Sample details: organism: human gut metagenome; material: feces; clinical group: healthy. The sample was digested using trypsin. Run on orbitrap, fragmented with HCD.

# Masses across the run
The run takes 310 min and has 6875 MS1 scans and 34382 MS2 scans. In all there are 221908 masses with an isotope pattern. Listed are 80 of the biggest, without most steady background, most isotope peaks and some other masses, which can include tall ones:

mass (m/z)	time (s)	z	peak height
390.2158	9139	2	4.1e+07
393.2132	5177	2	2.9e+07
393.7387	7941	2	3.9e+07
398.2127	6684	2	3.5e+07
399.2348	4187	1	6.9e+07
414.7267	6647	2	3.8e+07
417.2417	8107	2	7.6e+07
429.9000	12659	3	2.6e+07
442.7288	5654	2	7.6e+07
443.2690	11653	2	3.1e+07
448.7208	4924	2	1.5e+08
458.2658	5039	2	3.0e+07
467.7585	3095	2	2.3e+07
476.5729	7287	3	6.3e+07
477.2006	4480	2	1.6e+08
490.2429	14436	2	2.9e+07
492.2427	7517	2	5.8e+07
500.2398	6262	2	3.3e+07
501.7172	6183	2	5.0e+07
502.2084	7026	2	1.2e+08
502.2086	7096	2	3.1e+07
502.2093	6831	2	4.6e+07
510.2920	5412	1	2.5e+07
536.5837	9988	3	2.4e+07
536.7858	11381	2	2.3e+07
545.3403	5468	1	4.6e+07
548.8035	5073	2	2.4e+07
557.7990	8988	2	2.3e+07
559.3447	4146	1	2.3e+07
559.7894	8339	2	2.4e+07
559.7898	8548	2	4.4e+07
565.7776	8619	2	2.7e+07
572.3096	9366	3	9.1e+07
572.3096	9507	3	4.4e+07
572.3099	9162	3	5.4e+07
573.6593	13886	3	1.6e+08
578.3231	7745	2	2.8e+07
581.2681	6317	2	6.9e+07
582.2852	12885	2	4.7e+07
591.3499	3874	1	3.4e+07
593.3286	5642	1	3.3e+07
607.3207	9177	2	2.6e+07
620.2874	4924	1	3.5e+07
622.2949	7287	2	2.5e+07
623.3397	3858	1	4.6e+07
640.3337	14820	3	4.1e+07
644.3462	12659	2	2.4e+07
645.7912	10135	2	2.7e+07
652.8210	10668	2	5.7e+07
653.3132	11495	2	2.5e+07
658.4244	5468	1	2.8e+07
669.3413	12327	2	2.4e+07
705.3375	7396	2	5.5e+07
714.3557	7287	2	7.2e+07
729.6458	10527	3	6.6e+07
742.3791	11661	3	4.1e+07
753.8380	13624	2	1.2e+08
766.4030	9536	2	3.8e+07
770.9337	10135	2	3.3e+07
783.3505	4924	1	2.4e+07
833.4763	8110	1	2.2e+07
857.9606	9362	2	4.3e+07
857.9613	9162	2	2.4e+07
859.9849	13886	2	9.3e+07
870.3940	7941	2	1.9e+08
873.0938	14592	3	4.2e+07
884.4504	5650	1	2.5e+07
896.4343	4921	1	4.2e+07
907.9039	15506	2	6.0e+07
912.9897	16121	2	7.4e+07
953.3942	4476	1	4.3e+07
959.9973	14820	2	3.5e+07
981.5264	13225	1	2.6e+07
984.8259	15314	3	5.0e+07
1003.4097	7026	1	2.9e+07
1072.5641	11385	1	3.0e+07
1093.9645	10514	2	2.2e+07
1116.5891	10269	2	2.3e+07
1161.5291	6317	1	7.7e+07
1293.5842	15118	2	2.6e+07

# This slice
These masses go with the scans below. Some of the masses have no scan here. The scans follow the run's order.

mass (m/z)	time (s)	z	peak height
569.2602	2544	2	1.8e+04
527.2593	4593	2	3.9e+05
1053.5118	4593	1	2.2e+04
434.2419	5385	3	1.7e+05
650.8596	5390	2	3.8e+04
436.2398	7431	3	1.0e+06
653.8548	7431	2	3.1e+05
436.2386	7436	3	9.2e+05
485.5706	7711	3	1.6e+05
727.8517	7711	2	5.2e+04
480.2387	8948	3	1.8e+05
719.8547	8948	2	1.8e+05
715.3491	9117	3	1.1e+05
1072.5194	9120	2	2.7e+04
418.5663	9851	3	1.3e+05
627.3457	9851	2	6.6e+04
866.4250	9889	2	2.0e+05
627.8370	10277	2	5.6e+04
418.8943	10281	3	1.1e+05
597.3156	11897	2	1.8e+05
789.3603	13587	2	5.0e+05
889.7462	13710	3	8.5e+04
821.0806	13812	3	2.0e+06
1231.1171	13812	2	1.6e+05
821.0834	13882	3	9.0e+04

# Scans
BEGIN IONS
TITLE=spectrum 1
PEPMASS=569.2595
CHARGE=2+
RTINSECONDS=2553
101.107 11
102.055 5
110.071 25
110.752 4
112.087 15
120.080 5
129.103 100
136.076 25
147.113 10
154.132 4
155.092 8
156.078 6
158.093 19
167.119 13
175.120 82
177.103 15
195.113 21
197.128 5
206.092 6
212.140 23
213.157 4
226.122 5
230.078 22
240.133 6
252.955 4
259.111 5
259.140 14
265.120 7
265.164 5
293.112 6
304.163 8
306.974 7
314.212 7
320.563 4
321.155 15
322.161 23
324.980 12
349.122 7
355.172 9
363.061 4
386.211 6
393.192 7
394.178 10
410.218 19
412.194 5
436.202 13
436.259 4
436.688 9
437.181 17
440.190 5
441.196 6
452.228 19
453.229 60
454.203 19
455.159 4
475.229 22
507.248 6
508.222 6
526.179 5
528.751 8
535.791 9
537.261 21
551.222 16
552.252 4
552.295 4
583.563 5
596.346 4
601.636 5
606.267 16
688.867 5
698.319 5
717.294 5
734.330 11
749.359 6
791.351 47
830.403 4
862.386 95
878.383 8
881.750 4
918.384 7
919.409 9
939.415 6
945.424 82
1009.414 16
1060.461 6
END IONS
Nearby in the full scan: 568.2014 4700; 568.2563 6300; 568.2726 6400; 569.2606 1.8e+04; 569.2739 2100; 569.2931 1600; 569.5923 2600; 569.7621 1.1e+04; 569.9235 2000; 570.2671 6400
Leading candidate: KM(ox)AGQMGNER - 0.99
What each peak is:
862.386 y8
175.120 y1
945.424 y9-CH4SO
791.351 y7
212.140 b2-CH4SO
475.229 y4
537.261 parent-CH4SO^2
158.093 y1-NH3
606.267 y5
1009.414 y9
112.087 R-NH3 immonium
101.107 a1
734.330 y6
304.163 y2
717.294 y6-NH3
259.111 b2-NH3
102.055 E immonium

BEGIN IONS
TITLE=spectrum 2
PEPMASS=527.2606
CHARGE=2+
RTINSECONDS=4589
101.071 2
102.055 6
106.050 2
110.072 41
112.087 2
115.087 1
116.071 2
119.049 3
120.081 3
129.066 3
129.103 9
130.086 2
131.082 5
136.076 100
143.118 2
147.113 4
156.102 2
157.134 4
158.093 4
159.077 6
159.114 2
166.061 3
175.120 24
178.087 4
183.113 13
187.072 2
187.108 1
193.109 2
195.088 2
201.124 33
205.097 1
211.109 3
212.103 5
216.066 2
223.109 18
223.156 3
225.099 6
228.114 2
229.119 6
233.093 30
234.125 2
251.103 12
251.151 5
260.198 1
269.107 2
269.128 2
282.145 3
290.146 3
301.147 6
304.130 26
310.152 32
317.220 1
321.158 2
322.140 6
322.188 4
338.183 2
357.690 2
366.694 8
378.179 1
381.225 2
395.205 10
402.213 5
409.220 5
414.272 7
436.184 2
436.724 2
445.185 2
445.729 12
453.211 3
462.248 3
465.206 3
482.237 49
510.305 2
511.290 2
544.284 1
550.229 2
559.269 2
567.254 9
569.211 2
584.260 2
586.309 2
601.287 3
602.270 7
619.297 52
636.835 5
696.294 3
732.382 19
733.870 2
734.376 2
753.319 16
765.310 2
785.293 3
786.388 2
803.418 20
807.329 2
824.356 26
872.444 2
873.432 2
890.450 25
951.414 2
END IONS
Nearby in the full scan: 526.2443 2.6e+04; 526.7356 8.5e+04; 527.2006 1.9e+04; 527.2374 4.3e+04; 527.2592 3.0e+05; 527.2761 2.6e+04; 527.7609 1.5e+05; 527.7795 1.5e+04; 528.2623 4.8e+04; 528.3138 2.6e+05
Leading candidate: YSALHSGYR - 0.99
What each peak is:
136.076 Y immonium
619.297 y5
482.237 y4
110.072 H immonium
310.152 y5^2
233.093 b2-H2O
304.130 b3-H2O
890.450 y8
175.120 y1
803.418 y7
732.382 y6
223.109 a2
251.103 b2
445.729 y8^2
395.205 y3
366.694 y6^2
602.270 y5-NH3
322.140 b3
301.147 y5-H2O^2
159.077 int SA
225.099 int HS
402.213 y7^2
131.082 int SA-CO
251.151 int LH
409.220 int SALH
158.093 y1-NH3
322.188 int ALH
601.287 y5-H2O
223.156 int LH-CO
465.206 y4-NH3
436.724 y8-H2O^2
112.087 R-NH3 immonium
321.158 y2-NH3
338.183 y2
357.690 y6-H2O^2
872.444 y8-H2O
786.388 y7-NH3
445.185 int HSGY
378.179 y3-NH3

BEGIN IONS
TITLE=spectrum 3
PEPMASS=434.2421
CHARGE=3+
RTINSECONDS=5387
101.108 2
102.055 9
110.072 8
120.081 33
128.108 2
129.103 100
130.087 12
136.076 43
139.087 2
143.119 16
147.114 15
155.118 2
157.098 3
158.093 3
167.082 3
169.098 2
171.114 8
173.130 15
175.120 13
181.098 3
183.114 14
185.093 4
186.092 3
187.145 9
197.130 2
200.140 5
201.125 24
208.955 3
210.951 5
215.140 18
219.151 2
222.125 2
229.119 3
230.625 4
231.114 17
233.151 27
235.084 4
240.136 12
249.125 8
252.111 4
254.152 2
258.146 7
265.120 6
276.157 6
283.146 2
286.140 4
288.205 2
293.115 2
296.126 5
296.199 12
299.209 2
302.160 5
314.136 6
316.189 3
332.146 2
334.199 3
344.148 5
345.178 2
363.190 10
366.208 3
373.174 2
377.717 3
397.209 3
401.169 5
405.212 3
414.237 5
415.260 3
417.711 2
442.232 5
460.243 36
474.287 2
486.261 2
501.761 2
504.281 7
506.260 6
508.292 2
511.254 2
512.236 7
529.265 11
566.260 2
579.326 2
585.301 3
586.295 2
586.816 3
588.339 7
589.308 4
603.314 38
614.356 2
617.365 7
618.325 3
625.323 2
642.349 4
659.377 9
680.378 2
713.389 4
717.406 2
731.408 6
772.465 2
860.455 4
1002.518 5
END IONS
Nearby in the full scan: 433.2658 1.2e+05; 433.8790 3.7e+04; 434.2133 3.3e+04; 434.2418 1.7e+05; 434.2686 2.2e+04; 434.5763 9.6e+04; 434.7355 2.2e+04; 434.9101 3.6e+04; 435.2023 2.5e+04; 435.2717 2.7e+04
Leading candidate: KGLDDLAKPSEK - 0.99
What each peak is:
129.103 y1-H2O
460.243 y4
147.114 y1
130.087 y1-NH3
529.265 b5
363.190 y3
659.377 y6
102.055 E immonium
512.236 b5-NH3
588.339 y5
258.146 y2-H2O
504.281 b10-H2O^2
276.157 y2
314.136 int PSE
344.148 int LDD
442.232 y4-H2O
1002.518 y9
401.169 int GLDD
414.237 b4
296.126 int PSE-H2O
642.349 b6
230.625 y4^2
286.140 int GLD
713.389 b7
586.816 y11^2
397.209 b4-NH3
614.356 a6
169.098 b2-NH3
511.254 b5-H2O
299.209 b3
501.761 y9^2
772.465 y7
101.108 a1
625.323 b6-NH3
345.178 y3-H2O
Further peaks fit a co-eluting peptide: EFYEKPTTER (3+, m/z 433.88): y1 175.120, y3 405.212, y4 506.260, y5 603.314, y6 731.408, y7 860.455

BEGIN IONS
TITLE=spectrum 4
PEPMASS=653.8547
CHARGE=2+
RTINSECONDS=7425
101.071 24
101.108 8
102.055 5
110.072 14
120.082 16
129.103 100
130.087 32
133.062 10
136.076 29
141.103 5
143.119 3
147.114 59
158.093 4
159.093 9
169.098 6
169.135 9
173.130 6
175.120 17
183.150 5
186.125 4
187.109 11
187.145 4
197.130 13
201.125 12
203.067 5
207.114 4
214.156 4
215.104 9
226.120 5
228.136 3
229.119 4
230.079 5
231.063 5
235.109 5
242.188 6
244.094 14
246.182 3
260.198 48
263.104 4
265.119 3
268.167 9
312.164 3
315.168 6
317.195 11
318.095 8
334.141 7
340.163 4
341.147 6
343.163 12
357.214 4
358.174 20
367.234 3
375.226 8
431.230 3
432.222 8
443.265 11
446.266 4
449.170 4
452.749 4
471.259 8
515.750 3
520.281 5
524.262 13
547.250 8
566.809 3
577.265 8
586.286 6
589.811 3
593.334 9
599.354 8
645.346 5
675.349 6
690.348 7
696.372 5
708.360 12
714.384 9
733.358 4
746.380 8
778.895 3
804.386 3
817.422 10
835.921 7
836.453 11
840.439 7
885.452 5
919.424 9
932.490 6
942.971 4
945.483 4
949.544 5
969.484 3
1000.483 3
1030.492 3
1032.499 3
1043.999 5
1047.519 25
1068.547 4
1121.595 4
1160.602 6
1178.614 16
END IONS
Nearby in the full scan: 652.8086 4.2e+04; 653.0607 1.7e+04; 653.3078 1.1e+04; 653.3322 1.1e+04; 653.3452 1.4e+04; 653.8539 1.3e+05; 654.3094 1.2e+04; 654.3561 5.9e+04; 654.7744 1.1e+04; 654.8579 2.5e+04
Leading candidate: KGGDIKDFADLK - 0.99
What each peak is:
129.103 y1-H2O
147.114 y1
260.198 y2
130.087 y1-NH3
1047.519 b10
358.174 b4
120.082 F immonium
1178.614 y11
524.262 b10^2
201.125 int DI-CO
343.163 int GGDI
708.360 y6
836.453 y7
443.265 a5
593.334 y5
714.384 b7
599.354 b6
375.226 y3
471.259 b5
101.108 a1
334.141 int DFA
690.348 y6-H2O
1160.602 b11
932.490 b9
341.147 b4-NH3
169.098 b2-NH3
242.188 y2-H2O
235.109 int DF-CO
696.372 b7-H2O
645.346 parent-NH3^2
949.544 y8
230.079 int GGD
226.120 b3-NH3
229.119 int DI
340.163 b4-H2O
263.104 int DF
446.266 y4
186.125 b2
449.170 int DFAD
357.214 y3-H2O
1121.595 y10
1030.492 b10-NH3
589.811 y11^2
431.230 b8^2
515.750 b10-NH3^2

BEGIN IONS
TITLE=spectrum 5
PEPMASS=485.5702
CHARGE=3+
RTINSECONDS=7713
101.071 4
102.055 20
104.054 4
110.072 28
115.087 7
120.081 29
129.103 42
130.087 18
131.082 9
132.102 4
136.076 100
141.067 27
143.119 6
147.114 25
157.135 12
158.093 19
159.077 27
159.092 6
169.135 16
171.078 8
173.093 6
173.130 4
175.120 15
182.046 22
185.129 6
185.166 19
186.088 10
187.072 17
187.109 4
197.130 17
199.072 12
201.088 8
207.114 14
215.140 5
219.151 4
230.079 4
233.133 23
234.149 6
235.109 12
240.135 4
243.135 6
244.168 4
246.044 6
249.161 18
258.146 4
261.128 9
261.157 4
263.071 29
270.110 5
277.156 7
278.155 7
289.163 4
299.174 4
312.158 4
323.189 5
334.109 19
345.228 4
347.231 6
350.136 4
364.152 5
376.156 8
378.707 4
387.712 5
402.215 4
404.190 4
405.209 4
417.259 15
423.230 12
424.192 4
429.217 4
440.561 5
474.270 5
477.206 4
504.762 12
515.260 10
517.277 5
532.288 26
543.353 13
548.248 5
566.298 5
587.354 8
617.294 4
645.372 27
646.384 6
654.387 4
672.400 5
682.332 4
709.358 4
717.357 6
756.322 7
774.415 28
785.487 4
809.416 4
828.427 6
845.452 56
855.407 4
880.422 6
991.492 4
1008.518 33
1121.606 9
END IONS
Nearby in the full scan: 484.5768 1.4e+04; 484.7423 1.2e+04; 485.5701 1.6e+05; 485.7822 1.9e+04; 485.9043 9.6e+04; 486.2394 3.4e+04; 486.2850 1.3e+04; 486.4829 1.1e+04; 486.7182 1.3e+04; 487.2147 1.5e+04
Leading candidate: ADM(ox)LYAEIDRNK - 0.99
What each peak is:
136.076 Y immonium
845.452 y7
129.103 y1-H2O
1008.518 y8
263.071 int DM(ox)
774.415 y6
159.077 a2
645.372 y5
532.288 y4
147.114 y1
233.133 int M(ox)L-CO
102.055 E immonium
334.109 b3
249.161 int LY-CO
130.087 y1-NH3
187.072 b2
417.259 y3
207.114 int YA-CO
504.762 y8^2
235.109 int YA
423.230 y7^2
515.260 y4-NH3
261.128 int M(ox)L
131.082 y2^2
1121.606 y9
201.088 int AE
376.156 int DM(ox)L
277.156 int LY
173.093 int AE-CO
828.427 y7-NH3
243.135 int EI
215.140 int EI-CO
270.110 b3-CH4SO
323.189 y5^2
387.712 y6^2
364.152 int YAE
424.192 int M(ox)LY
104.054 M immonium
378.707 y6-H2O^2
617.294 b6-CH4SO
991.492 y8-NH3
261.157 y2

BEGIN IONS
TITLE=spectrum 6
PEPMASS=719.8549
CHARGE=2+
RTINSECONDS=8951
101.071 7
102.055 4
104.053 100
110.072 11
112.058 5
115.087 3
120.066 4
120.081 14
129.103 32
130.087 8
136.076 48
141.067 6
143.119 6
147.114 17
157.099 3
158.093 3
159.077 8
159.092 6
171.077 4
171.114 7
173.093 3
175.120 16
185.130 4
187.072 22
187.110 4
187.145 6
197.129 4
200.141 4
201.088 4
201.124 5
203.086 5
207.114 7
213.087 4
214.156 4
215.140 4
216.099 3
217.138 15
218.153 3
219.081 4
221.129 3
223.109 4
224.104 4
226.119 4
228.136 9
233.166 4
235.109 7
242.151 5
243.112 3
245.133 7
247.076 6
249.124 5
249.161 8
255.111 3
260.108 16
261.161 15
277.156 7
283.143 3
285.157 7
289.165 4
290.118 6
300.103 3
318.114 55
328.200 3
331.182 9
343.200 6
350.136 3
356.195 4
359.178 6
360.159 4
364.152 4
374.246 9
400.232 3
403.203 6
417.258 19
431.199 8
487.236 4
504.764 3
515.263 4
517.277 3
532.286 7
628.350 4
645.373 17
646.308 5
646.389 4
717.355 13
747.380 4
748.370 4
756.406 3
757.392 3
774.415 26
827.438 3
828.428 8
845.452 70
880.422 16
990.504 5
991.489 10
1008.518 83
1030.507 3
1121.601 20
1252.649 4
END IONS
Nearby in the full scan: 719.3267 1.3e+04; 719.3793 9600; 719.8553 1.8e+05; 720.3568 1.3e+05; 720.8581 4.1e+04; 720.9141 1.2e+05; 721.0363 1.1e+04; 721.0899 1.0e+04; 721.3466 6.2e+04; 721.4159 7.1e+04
Against scan 5, the neutral mass is about 15.99 Da lighter. The peaks in common include scan 5's y3, y4, y5, y6, y7, y8, y8^2 and y9. Shifted by that mass: that scan's b3 to 318.114.
Leading candidate: ADMLYAEIDRNK - 0.99
What each peak is:
104.053 M immonium
1008.518 y8
845.452 y7
318.114 b3
136.076 Y immonium
129.103 y1-H2O
774.415 y6
187.072 b2
1121.601 y9
417.258 y3
147.114 y1
645.373 y5
261.161 y2
217.138 int ML-CO
991.489 y8-NH3
159.077 a2
828.428 y7-NH3
130.087 y1-NH3
249.161 int LY-CO
431.199 b4
532.286 y4
245.133 int ML
207.114 int YA-CO
277.156 int LY
235.109 int YA
247.076 int DM
290.118 a3
403.203 a4
990.504 y8-H2O
201.088 int AE
219.081 int DM-CO
364.152 int YAE
360.159 int DML
1252.649 y10
628.350 y5-NH3
515.263 y4-NH3
102.055 E immonium
757.392 y6-NH3
827.438 y7-H2O
400.232 y3-NH3
504.764 y8^2
756.406 y6-H2O
300.103 b3-H2O
173.093 int AE-CO

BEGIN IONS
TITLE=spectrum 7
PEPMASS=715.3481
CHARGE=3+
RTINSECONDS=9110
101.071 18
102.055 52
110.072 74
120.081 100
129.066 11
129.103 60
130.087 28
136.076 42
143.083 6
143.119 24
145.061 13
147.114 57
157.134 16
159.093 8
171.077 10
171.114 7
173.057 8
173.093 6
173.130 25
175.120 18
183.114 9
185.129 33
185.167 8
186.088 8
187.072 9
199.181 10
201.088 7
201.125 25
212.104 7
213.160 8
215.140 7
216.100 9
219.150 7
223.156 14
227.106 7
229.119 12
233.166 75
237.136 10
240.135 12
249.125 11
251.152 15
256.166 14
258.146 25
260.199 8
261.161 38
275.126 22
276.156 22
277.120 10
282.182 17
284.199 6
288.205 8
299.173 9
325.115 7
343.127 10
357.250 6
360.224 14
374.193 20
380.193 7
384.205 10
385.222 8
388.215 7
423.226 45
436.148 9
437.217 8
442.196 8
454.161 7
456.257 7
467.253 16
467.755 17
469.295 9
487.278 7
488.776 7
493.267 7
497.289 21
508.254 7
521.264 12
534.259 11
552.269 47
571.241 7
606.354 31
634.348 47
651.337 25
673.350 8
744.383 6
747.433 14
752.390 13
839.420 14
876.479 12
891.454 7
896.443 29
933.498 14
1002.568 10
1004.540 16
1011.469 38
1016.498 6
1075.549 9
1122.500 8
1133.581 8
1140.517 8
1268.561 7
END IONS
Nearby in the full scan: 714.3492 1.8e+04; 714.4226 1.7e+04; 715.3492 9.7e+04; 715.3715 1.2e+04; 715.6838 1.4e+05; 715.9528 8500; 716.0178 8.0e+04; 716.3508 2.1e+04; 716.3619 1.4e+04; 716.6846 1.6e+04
Leading candidate: LFVHHIEGAEN(deam)GSTVEFEK - 0.99
What each peak is:
120.081 F immonium
233.166 a2
110.072 H immonium
129.103 y1-H2O
147.114 y1
102.055 E immonium
552.269 y4
634.348 b5
423.226 y3
1011.469 y9
261.161 b2
606.354 a5
896.443 y8
130.087 y1-NH3
173.130 int TV-CO
201.125 int TV
258.146 y2-H2O
651.337 y5
275.126 int HH
276.156 y2
497.289 b4
374.193 int VHH
101.071 int GA-CO
467.755 b8^2 iso1
467.253 b8^2
1004.540 b9
251.152 int HI
747.433 b6
933.498 b8
223.156 int HI-CO
839.420 y7
752.390 y6
145.061 int GS
521.264 int FVHH
876.479 b7
229.119 int VE
534.259 y4-H2O
249.125 int EF-CO
129.066 int GA
277.120 int EF
384.205 int FVH
237.136 int VH
183.114 int TV-H2O
469.295 a4
187.072 int EG
1140.517 y10
1133.581 b10
1122.500 y10-H2O
437.217 int HIEG
173.057 int N(deam)G
201.088 int AE
380.193 int HIE
487.278 int VHHI
1268.561 y12
173.093 int AE-CO

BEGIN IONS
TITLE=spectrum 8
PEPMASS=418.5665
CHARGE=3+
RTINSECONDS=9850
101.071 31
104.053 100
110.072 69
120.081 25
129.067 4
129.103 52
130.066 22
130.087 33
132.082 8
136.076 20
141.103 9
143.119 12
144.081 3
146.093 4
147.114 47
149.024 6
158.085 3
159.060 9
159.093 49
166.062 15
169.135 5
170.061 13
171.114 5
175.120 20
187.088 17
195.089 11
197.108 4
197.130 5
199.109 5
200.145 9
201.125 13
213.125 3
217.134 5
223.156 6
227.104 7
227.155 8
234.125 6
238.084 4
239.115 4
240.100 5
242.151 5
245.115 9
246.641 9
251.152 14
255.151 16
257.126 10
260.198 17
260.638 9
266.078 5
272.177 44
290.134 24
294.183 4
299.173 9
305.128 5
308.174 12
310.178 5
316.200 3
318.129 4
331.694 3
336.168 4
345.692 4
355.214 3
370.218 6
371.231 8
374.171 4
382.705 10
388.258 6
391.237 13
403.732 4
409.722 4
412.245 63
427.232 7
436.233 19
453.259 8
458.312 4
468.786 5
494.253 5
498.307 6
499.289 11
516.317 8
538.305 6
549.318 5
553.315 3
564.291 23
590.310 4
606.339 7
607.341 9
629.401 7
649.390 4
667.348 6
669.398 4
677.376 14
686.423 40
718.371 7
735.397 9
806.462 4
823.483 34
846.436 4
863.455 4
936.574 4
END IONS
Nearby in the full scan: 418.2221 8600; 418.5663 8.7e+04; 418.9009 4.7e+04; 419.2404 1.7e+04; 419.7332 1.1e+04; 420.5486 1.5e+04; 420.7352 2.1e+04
Leading candidate: MWIHGLQQLK - 0.98
What each peak is:
104.053 M immonium
110.072 H immonium
412.245 y7^2
129.103 y1-H2O
159.093 W immonium
147.114 y1
686.423 y6
823.483 y7
130.087 y1-NH3
101.071 Q immonium
290.134 a2
436.233 int HGLQ
260.198 y2
251.152 int IH
308.174 int IHG
143.119 int GL-CO
195.089 int HG
499.289 y4-NH3
257.126 int QQ
299.173 int GLQ
516.317 y4
371.231 y3-NH3
427.232 int GLQQ
629.401 y5
388.258 y3
223.156 int IH-CO
498.307 y4-H2O
242.151 int LQ
171.114 int GL
468.786 y8^2
494.253 int WIHG
936.574 y8
806.462 y7-NH3
403.732 y7-NH3^2
318.129 b2
669.398 y6-NH3
553.315 y9-NH3^2

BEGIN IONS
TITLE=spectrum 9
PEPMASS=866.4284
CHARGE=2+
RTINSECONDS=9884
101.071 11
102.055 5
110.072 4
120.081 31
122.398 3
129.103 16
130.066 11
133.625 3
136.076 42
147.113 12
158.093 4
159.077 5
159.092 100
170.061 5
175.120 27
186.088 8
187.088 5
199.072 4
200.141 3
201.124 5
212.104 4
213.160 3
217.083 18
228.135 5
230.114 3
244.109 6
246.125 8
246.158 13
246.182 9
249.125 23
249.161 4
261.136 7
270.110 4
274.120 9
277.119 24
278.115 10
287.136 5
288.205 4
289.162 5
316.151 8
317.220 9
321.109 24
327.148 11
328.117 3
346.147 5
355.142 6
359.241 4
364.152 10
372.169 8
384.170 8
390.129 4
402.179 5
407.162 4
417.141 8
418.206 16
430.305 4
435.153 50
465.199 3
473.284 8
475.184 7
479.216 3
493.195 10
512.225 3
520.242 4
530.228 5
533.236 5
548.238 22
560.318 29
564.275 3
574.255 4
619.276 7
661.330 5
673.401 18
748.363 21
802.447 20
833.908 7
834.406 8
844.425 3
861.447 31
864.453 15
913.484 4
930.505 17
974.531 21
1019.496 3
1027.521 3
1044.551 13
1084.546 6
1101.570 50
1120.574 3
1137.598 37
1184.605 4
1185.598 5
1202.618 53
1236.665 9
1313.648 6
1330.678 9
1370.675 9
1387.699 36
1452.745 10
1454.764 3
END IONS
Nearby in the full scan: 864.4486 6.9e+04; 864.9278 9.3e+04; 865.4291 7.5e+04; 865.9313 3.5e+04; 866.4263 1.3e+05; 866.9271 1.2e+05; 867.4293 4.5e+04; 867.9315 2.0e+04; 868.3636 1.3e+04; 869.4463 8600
Leading candidate: ASWGQTGNQEISNLAR - 0.99
What each peak is:
159.092 W immonium
1202.618 y11
1101.570 y10
1387.699 y13
560.318 y5
175.120 y1
802.447 y7
673.401 y6
930.505 y8
246.158 y2
1044.551 y9
101.071 Q immonium
327.148 b3-H2O
1330.678 y12
1370.675 y13-NH3
372.169 int WGQ
384.170 b4-H2O
473.284 y4
1313.648 y12-NH3
1084.546 y10-NH3
1185.598 y11-NH3
159.077 b2
402.179 b4
287.136 int GQT
102.055 E immonium
913.484 y8-NH3
359.241 y3
1184.605 y11-H2O
158.093 y1-NH3
1027.521 y9-NH3
512.225 b5-H2O
Further peaks fit a co-eluting peptide: FESEVYILSKDEGGR (2+, m/z 864.93): b2 277.119, y3 289.162, b3 364.152, y4 418.206, b4 493.195, y5 533.236, y6 661.330, y7 748.363, y8 861.447, y9 974.531, y10 1137.598, y11 1236.665, y13 1452.745

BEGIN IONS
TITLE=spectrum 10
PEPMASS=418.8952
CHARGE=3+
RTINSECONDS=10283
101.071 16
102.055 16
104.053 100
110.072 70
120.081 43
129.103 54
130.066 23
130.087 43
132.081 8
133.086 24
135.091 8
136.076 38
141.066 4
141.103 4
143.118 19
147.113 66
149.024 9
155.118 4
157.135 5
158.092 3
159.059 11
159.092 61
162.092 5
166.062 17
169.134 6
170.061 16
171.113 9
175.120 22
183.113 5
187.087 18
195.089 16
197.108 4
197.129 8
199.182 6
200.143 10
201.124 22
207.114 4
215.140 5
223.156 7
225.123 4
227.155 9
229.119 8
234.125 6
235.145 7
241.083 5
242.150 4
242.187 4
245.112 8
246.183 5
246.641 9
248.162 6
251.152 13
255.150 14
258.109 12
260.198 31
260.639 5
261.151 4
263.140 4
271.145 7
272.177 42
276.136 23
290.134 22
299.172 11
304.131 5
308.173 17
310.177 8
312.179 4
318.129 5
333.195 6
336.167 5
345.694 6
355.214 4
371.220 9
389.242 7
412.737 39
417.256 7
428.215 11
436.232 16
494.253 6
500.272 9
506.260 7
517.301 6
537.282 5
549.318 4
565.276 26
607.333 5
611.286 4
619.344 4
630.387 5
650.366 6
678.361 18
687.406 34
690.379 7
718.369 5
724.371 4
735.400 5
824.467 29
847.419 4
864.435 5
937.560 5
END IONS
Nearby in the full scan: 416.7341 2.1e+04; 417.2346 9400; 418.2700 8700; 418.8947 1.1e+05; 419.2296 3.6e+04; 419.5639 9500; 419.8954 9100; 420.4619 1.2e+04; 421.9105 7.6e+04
Compared with scan 8, the neutral mass is about 0.99 Da heavier. Shared peaks include scan 8's b2, y1 and y2. Moved by the same mass: scan 8's y3 to 389.242, y4 to 517.301, y5 to 630.387, y6 to 687.406, y7 to 824.467.
Leading candidate: MWIHGLQQ(deam)LK - 0.95
What each peak is:
104.053 M immonium
110.072 H immonium
147.113 y1
159.092 W immonium
129.103 y1-H2O
130.087 y1-NH3
412.737 y7^2
687.406 y6
260.198 y2
824.467 y7
290.134 a2
308.173 int IHG
436.232 int HGLQ
101.071 Q immonium
428.215 int GLQQ(deam)
299.172 int GLQ
500.272 y4-NH3
389.242 y3
517.301 y4
494.253 int WIHG
318.129 b2
630.387 y5
242.187 y2-H2O

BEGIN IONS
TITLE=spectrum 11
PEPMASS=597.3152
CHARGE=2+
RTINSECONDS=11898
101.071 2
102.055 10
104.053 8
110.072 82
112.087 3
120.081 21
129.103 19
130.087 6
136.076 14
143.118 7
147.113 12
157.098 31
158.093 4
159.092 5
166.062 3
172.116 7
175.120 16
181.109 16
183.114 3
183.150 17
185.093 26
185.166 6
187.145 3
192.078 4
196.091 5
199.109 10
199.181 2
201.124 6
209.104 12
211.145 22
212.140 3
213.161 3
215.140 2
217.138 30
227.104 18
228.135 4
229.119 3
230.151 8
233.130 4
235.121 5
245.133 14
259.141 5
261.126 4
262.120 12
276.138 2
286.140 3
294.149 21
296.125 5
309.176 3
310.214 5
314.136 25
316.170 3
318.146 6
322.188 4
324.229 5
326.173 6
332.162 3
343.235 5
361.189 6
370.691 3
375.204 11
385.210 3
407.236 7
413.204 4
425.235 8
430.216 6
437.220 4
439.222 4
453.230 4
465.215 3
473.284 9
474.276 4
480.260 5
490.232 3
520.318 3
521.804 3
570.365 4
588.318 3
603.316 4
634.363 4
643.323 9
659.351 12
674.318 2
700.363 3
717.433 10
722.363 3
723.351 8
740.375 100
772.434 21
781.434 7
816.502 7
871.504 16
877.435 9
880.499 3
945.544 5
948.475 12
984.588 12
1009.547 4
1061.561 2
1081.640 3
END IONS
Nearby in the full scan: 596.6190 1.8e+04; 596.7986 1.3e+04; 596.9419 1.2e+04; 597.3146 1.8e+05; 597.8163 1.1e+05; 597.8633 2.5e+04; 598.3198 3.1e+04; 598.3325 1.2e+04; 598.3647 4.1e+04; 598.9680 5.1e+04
Leading candidate: SPEVFNLIM(ox)K - 0.99
What each peak is:
157.098 a2
185.093 b2
314.136 b3
294.149 y2
120.081 F immonium
129.103 y1-H2O
147.113 y1
375.204 int FNL
102.055 E immonium
717.433 y6-CH4SO
104.053 M immonium
230.151 y2-CH4SO
781.434 y6
816.502 y7-CH4SO
407.236 y3
361.189 int VFN
130.087 y1-NH3
326.173 int PEV
945.544 y8-CH4SO
343.235 y3-CH4SO
296.125 b3-H2O
413.204 b4
1009.547 y8
474.276 int VFNL
634.363 y5
570.365 y5-CH4SO
385.210 a4
880.499 y7
286.140 a3
520.318 y4
588.318 parent-H2O^2
490.232 int EVFN
674.318 b6
276.138 y2-H2O

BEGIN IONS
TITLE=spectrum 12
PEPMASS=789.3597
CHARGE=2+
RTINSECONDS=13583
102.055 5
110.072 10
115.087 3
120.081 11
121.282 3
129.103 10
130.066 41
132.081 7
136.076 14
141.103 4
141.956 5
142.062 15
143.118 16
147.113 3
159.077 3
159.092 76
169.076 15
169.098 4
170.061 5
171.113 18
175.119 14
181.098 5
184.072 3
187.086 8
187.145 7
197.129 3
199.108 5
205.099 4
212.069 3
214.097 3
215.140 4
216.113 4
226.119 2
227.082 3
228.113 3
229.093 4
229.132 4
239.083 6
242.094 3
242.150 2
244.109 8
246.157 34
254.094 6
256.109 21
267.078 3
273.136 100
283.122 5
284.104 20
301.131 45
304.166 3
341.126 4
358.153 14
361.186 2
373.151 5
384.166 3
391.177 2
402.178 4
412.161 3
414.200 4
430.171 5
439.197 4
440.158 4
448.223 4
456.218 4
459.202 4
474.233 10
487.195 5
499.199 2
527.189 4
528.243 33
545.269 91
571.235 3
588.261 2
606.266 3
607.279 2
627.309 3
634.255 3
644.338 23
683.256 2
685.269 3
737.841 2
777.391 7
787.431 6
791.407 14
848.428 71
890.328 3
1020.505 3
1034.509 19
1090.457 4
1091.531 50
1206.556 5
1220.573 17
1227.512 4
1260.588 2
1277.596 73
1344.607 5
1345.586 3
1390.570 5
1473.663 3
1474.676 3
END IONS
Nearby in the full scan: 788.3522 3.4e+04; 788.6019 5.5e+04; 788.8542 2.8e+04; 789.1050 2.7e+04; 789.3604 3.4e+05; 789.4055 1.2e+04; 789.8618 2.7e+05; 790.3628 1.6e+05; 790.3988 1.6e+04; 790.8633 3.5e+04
Leading candidate: NWGEGWGFVPSDRA - 0.99
What each peak is:
273.136 a2
545.269 y5
159.092 W immonium
1277.596 y12
848.428 y8
1091.531 y10
301.131 b2
246.157 y2
528.243 y5-NH3
644.338 y6
284.104 b2-NH3
1034.509 y9
1220.573 y11
358.153 b3
791.407 y7
120.081 F immonium
244.109 int WG
373.151 int WGE
487.195 b4
430.171 int WGEG
283.122 b2-H2O
102.055 E immonium
229.132 y2-NH3
456.218 int PSDR
341.126 b3-NH3
527.189 b5-NH3
216.113 int WG-CO
459.202 a4
205.099 int GF
627.309 y6-NH3
197.129 int VP
304.166 int GFV
361.186 y3
391.177 int WGF

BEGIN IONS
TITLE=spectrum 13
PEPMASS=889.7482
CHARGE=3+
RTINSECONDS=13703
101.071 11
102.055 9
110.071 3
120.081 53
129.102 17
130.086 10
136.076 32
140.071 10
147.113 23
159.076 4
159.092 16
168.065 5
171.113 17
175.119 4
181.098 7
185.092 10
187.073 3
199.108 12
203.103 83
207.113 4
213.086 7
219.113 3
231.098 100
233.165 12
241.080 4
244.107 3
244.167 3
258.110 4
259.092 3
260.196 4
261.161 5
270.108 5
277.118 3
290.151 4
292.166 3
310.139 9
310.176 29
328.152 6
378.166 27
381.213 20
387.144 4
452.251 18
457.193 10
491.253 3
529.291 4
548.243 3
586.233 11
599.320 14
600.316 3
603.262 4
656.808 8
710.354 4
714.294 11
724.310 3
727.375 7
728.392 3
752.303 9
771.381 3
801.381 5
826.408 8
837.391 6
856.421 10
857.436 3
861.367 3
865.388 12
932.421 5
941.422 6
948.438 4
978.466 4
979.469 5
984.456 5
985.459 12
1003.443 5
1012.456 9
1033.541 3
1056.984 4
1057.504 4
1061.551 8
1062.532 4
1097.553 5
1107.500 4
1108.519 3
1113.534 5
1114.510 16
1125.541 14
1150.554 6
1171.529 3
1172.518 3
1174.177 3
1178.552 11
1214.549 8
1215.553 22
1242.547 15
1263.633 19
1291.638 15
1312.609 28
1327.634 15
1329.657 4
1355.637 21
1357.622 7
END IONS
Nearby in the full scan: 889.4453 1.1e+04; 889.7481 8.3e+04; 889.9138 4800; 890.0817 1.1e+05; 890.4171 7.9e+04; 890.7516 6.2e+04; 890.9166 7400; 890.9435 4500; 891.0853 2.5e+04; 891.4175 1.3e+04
Leading candidate: TEFLFM(ox)DRDALPTEEEQFAAYK - 0.99
What each peak is:
231.098 b2
203.103 a2
120.081 F immonium
136.076 Y immonium
310.176 y2
1312.609 y11
378.166 b3
147.113 y1
1215.553 y10
1355.637 b11
381.213 y3
452.251 y4
129.102 y1-H2O
171.113 int PT-CO
1114.510 y9
1242.547 b10
1291.638 b11-CH4SO
1327.634 a11
599.320 y5
985.459 y8
233.165 int FL-CO
199.108 int PT
586.233 int PTEEE
714.294 int PTEEEQ
1178.552 b10-CH4SO
101.071 Q immonium
856.421 y7
457.193 int PTEE
130.086 y1-NH3
310.139 int PTE-H2O
102.055 E immonium
656.808 y11^2
1214.549 a10
727.375 y6
181.098 int PT-H2O
213.086 b2-H2O
328.152 int PTE
261.161 int FL
241.080 int EE-H2O
710.354 y6-NH3
290.151 int FAA
159.076 int DA-CO
258.110 int EQ
219.113 int FA
277.118 int EF
292.166 y2-H2O
187.073 int DA
491.253 b4
259.092 int EE

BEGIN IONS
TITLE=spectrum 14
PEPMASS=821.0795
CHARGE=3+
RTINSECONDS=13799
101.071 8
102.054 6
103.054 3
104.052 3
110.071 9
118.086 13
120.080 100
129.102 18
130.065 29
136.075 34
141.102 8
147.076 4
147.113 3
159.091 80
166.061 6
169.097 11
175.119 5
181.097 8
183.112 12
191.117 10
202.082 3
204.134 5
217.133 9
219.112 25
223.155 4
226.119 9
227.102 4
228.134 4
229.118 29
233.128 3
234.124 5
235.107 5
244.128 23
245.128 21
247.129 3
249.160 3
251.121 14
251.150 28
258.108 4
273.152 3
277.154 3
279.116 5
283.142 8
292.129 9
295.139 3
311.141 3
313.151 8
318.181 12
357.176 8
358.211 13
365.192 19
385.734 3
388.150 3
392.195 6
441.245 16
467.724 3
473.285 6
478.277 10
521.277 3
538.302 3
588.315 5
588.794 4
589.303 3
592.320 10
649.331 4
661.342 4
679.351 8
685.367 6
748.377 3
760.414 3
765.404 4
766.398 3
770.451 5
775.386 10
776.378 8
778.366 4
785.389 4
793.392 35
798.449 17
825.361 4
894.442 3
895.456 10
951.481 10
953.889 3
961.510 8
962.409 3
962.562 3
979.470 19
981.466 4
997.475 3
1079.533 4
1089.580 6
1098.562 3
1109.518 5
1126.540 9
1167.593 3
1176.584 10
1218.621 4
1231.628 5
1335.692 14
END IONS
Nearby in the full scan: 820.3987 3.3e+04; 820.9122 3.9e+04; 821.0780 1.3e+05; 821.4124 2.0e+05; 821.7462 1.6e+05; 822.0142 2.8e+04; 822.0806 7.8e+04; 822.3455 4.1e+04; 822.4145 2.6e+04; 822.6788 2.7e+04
Leading candidate: LHNLNSNWFPAGSKPFIYQEV - 0.99
What each peak is:
120.080 F immonium
159.091 W immonium
793.392 b7
136.075 Y immonium
229.118 y2-H2O
251.150 b2
245.128 int FP
979.470 b8
365.192 b3
441.245 int PAGSK
1335.692 y12
358.211 int PFI
118.086 y1
169.097 int PA
775.386 b7-H2O
951.481 a8
895.456 y7
478.277 b4
592.320 b5
292.129 int YQ
217.133 int FP-CO
226.119 int PAG
110.071 H immonium
1126.540 b9
141.102 int PA-CO
357.176 y3-H2O
679.351 b6
101.071 Q immonium
313.151 int PAGS
102.054 E immonium
1109.518 b9-NH3
661.342 b6-H2O
258.108 int QE
649.331 int PFIYQ
228.134 int NL
223.155 a2
521.277 int PFIY
1167.593 y10
202.082 int NS
247.129 y2
277.154 int IY
249.160 int IY-CO

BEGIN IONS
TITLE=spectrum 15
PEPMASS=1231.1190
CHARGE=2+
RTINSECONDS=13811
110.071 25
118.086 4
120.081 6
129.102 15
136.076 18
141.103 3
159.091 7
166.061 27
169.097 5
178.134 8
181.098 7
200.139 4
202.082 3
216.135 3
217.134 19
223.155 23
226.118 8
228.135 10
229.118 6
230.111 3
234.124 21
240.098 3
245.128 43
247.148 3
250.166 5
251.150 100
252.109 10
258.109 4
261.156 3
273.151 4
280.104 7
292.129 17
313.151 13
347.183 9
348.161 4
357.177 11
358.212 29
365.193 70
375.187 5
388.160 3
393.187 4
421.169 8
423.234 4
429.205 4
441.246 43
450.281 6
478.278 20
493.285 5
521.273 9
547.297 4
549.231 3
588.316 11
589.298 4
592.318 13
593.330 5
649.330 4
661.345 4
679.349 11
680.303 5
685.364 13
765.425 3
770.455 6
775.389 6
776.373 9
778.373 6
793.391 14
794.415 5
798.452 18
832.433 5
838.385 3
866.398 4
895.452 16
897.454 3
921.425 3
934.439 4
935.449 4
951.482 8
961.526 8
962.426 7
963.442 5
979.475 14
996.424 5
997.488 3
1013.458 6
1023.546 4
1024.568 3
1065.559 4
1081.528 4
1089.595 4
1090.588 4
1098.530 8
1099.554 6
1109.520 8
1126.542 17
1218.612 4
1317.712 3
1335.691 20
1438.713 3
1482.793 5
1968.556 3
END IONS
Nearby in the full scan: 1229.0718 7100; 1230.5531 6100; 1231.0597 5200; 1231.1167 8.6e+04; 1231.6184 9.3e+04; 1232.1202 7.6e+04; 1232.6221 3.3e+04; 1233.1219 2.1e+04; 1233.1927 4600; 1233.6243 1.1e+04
Same neutral mass as scan 14, in a different charge state and at about the same time. Shared peaks include that scan's b5, b6, b7, b8, b9, y1, y7 and y12.
Leading candidate: LHNLNSNWFPAGSKPFIYQEV - 0.99
What each peak is:
251.150 b2
365.193 b3
245.128 int FP
441.246 int PAGSK
358.212 int PFI
110.071 H immonium
223.155 a2
478.278 b4
1335.691 y12
217.134 int FP-CO
136.076 Y immonium
292.129 int YQ
1126.542 b9
895.452 y7
793.391 b7
979.475 b8
313.151 int PAGS
592.318 b5
357.177 y3-H2O
679.349 b6
252.109 int HN
228.135 int NL
521.273 int PFIY
776.373 b7-NH3
347.183 b3-H2O
226.118 int PAG
1109.520 b9-NH3
951.482 a8
421.169 int YQE
159.091 W immonium
778.373 int PFIYQE
229.118 y2-H2O
1099.554 b19-NH3^2
775.389 b7-H2O
120.081 F immonium
450.281 a4
375.187 y3
169.097 int PA
118.086 y1
935.449 y16^2
258.109 int QE
1023.546 y8
200.139 int NL-CO
348.161 b3-NH3
661.345 b6-H2O
649.330 int PFIYQ
202.082 int NS
216.135 int SK
230.111 int QE-CO
141.103 int PA-CO
897.454 b16-NH3^2
388.160 int SNW
240.098 int QE-H2O

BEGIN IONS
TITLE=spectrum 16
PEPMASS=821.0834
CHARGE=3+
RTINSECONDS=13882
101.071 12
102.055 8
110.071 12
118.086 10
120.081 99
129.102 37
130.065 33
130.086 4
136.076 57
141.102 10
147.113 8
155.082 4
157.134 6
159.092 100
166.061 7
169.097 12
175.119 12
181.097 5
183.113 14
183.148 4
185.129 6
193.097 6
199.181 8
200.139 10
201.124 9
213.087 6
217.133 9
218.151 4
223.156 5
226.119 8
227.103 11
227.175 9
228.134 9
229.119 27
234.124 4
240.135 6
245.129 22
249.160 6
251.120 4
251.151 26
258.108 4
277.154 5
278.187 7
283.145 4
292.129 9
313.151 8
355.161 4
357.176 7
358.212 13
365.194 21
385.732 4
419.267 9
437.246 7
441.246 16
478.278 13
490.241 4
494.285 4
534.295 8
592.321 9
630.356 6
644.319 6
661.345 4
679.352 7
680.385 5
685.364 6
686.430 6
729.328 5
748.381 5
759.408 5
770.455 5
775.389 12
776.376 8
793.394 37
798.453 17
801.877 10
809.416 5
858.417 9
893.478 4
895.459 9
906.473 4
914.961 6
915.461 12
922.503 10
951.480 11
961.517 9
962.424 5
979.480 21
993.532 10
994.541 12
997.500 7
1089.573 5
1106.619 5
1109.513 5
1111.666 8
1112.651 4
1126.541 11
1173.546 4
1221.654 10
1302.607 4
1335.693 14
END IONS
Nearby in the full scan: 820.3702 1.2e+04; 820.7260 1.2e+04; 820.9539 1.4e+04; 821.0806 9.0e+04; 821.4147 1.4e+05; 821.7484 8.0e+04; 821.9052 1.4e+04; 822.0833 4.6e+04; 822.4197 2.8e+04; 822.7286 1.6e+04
The same neutral mass as scan 15, at another charge. The peaks in common include that scan's b5, b6, b7, b8, b9, y1, y7 and y12.
Leading candidate: LHNLNSNWFPAGSKPFIYQEV - 0.99
What each peak is:
159.092 W immonium
120.081 F immonium
136.076 Y immonium
793.394 b7
229.119 y2-H2O
251.151 b2
245.129 int FP
365.194 b3
979.480 b8
441.246 int PAGSK
1335.693 y12
358.212 int PFI
478.278 b4
169.097 int PA
775.389 b7-H2O
110.071 H immonium
101.071 Q immonium
1126.541 b9
951.480 a8
141.102 int PA-CO
118.086 y1
200.139 int NL-CO
292.129 int YQ
217.133 int FP-CO
228.134 int NL
592.321 b5
895.459 y7
226.119 int PAG
313.151 int PAGS
102.055 E immonium
776.376 b7-NH3
357.176 y3-H2O
679.352 b6
249.160 int IY-CO
223.156 a2
1109.513 b9-NH3
277.154 int IY
661.345 b6-H2O
258.108 int QE
490.241 b8^2

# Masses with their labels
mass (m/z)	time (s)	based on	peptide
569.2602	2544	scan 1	KM(ox)AGQMGNER
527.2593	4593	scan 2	YSALHSGYR
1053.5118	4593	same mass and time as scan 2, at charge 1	YSALHSGYR
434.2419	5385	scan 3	KGLDDLAKPSEK
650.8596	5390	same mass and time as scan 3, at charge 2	KGLDDLAKPSEK
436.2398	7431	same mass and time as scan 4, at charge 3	KGGDIKDFADLK
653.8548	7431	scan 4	KGGDIKDFADLK
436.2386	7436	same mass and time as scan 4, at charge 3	KGGDIKDFADLK
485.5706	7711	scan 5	ADM(ox)LYAEIDRNK
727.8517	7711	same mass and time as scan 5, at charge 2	ADM(ox)LYAEIDRNK
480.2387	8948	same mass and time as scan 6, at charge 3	ADMLYAEIDRNK
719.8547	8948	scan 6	ADMLYAEIDRNK
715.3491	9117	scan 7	LFVHHIEGAEN(deam)GSTVEFEK
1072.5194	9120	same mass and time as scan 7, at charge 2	LFVHHIEGAEN(deam)GSTVEFEK
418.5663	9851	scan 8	MWIHGLQQLK
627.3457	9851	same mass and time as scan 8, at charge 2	MWIHGLQQLK
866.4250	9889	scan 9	ASWGQTGNQEISNLAR
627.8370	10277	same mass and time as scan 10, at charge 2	MWIHGLQQ(deam)LK
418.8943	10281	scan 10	MWIHGLQQ(deam)LK
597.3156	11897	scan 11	SPEVFNLIM(ox)K
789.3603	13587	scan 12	NWGEGWGFVPSDRA
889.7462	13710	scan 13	TEFLFM(ox)DRDALPTEEEQFAAYK
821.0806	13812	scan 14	LHNLNSNWFPAGSKPFIYQEV
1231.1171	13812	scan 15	LHNLNSNWFPAGSKPFIYQEV
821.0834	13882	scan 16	LHNLNSNWFPAGSKPFIYQEV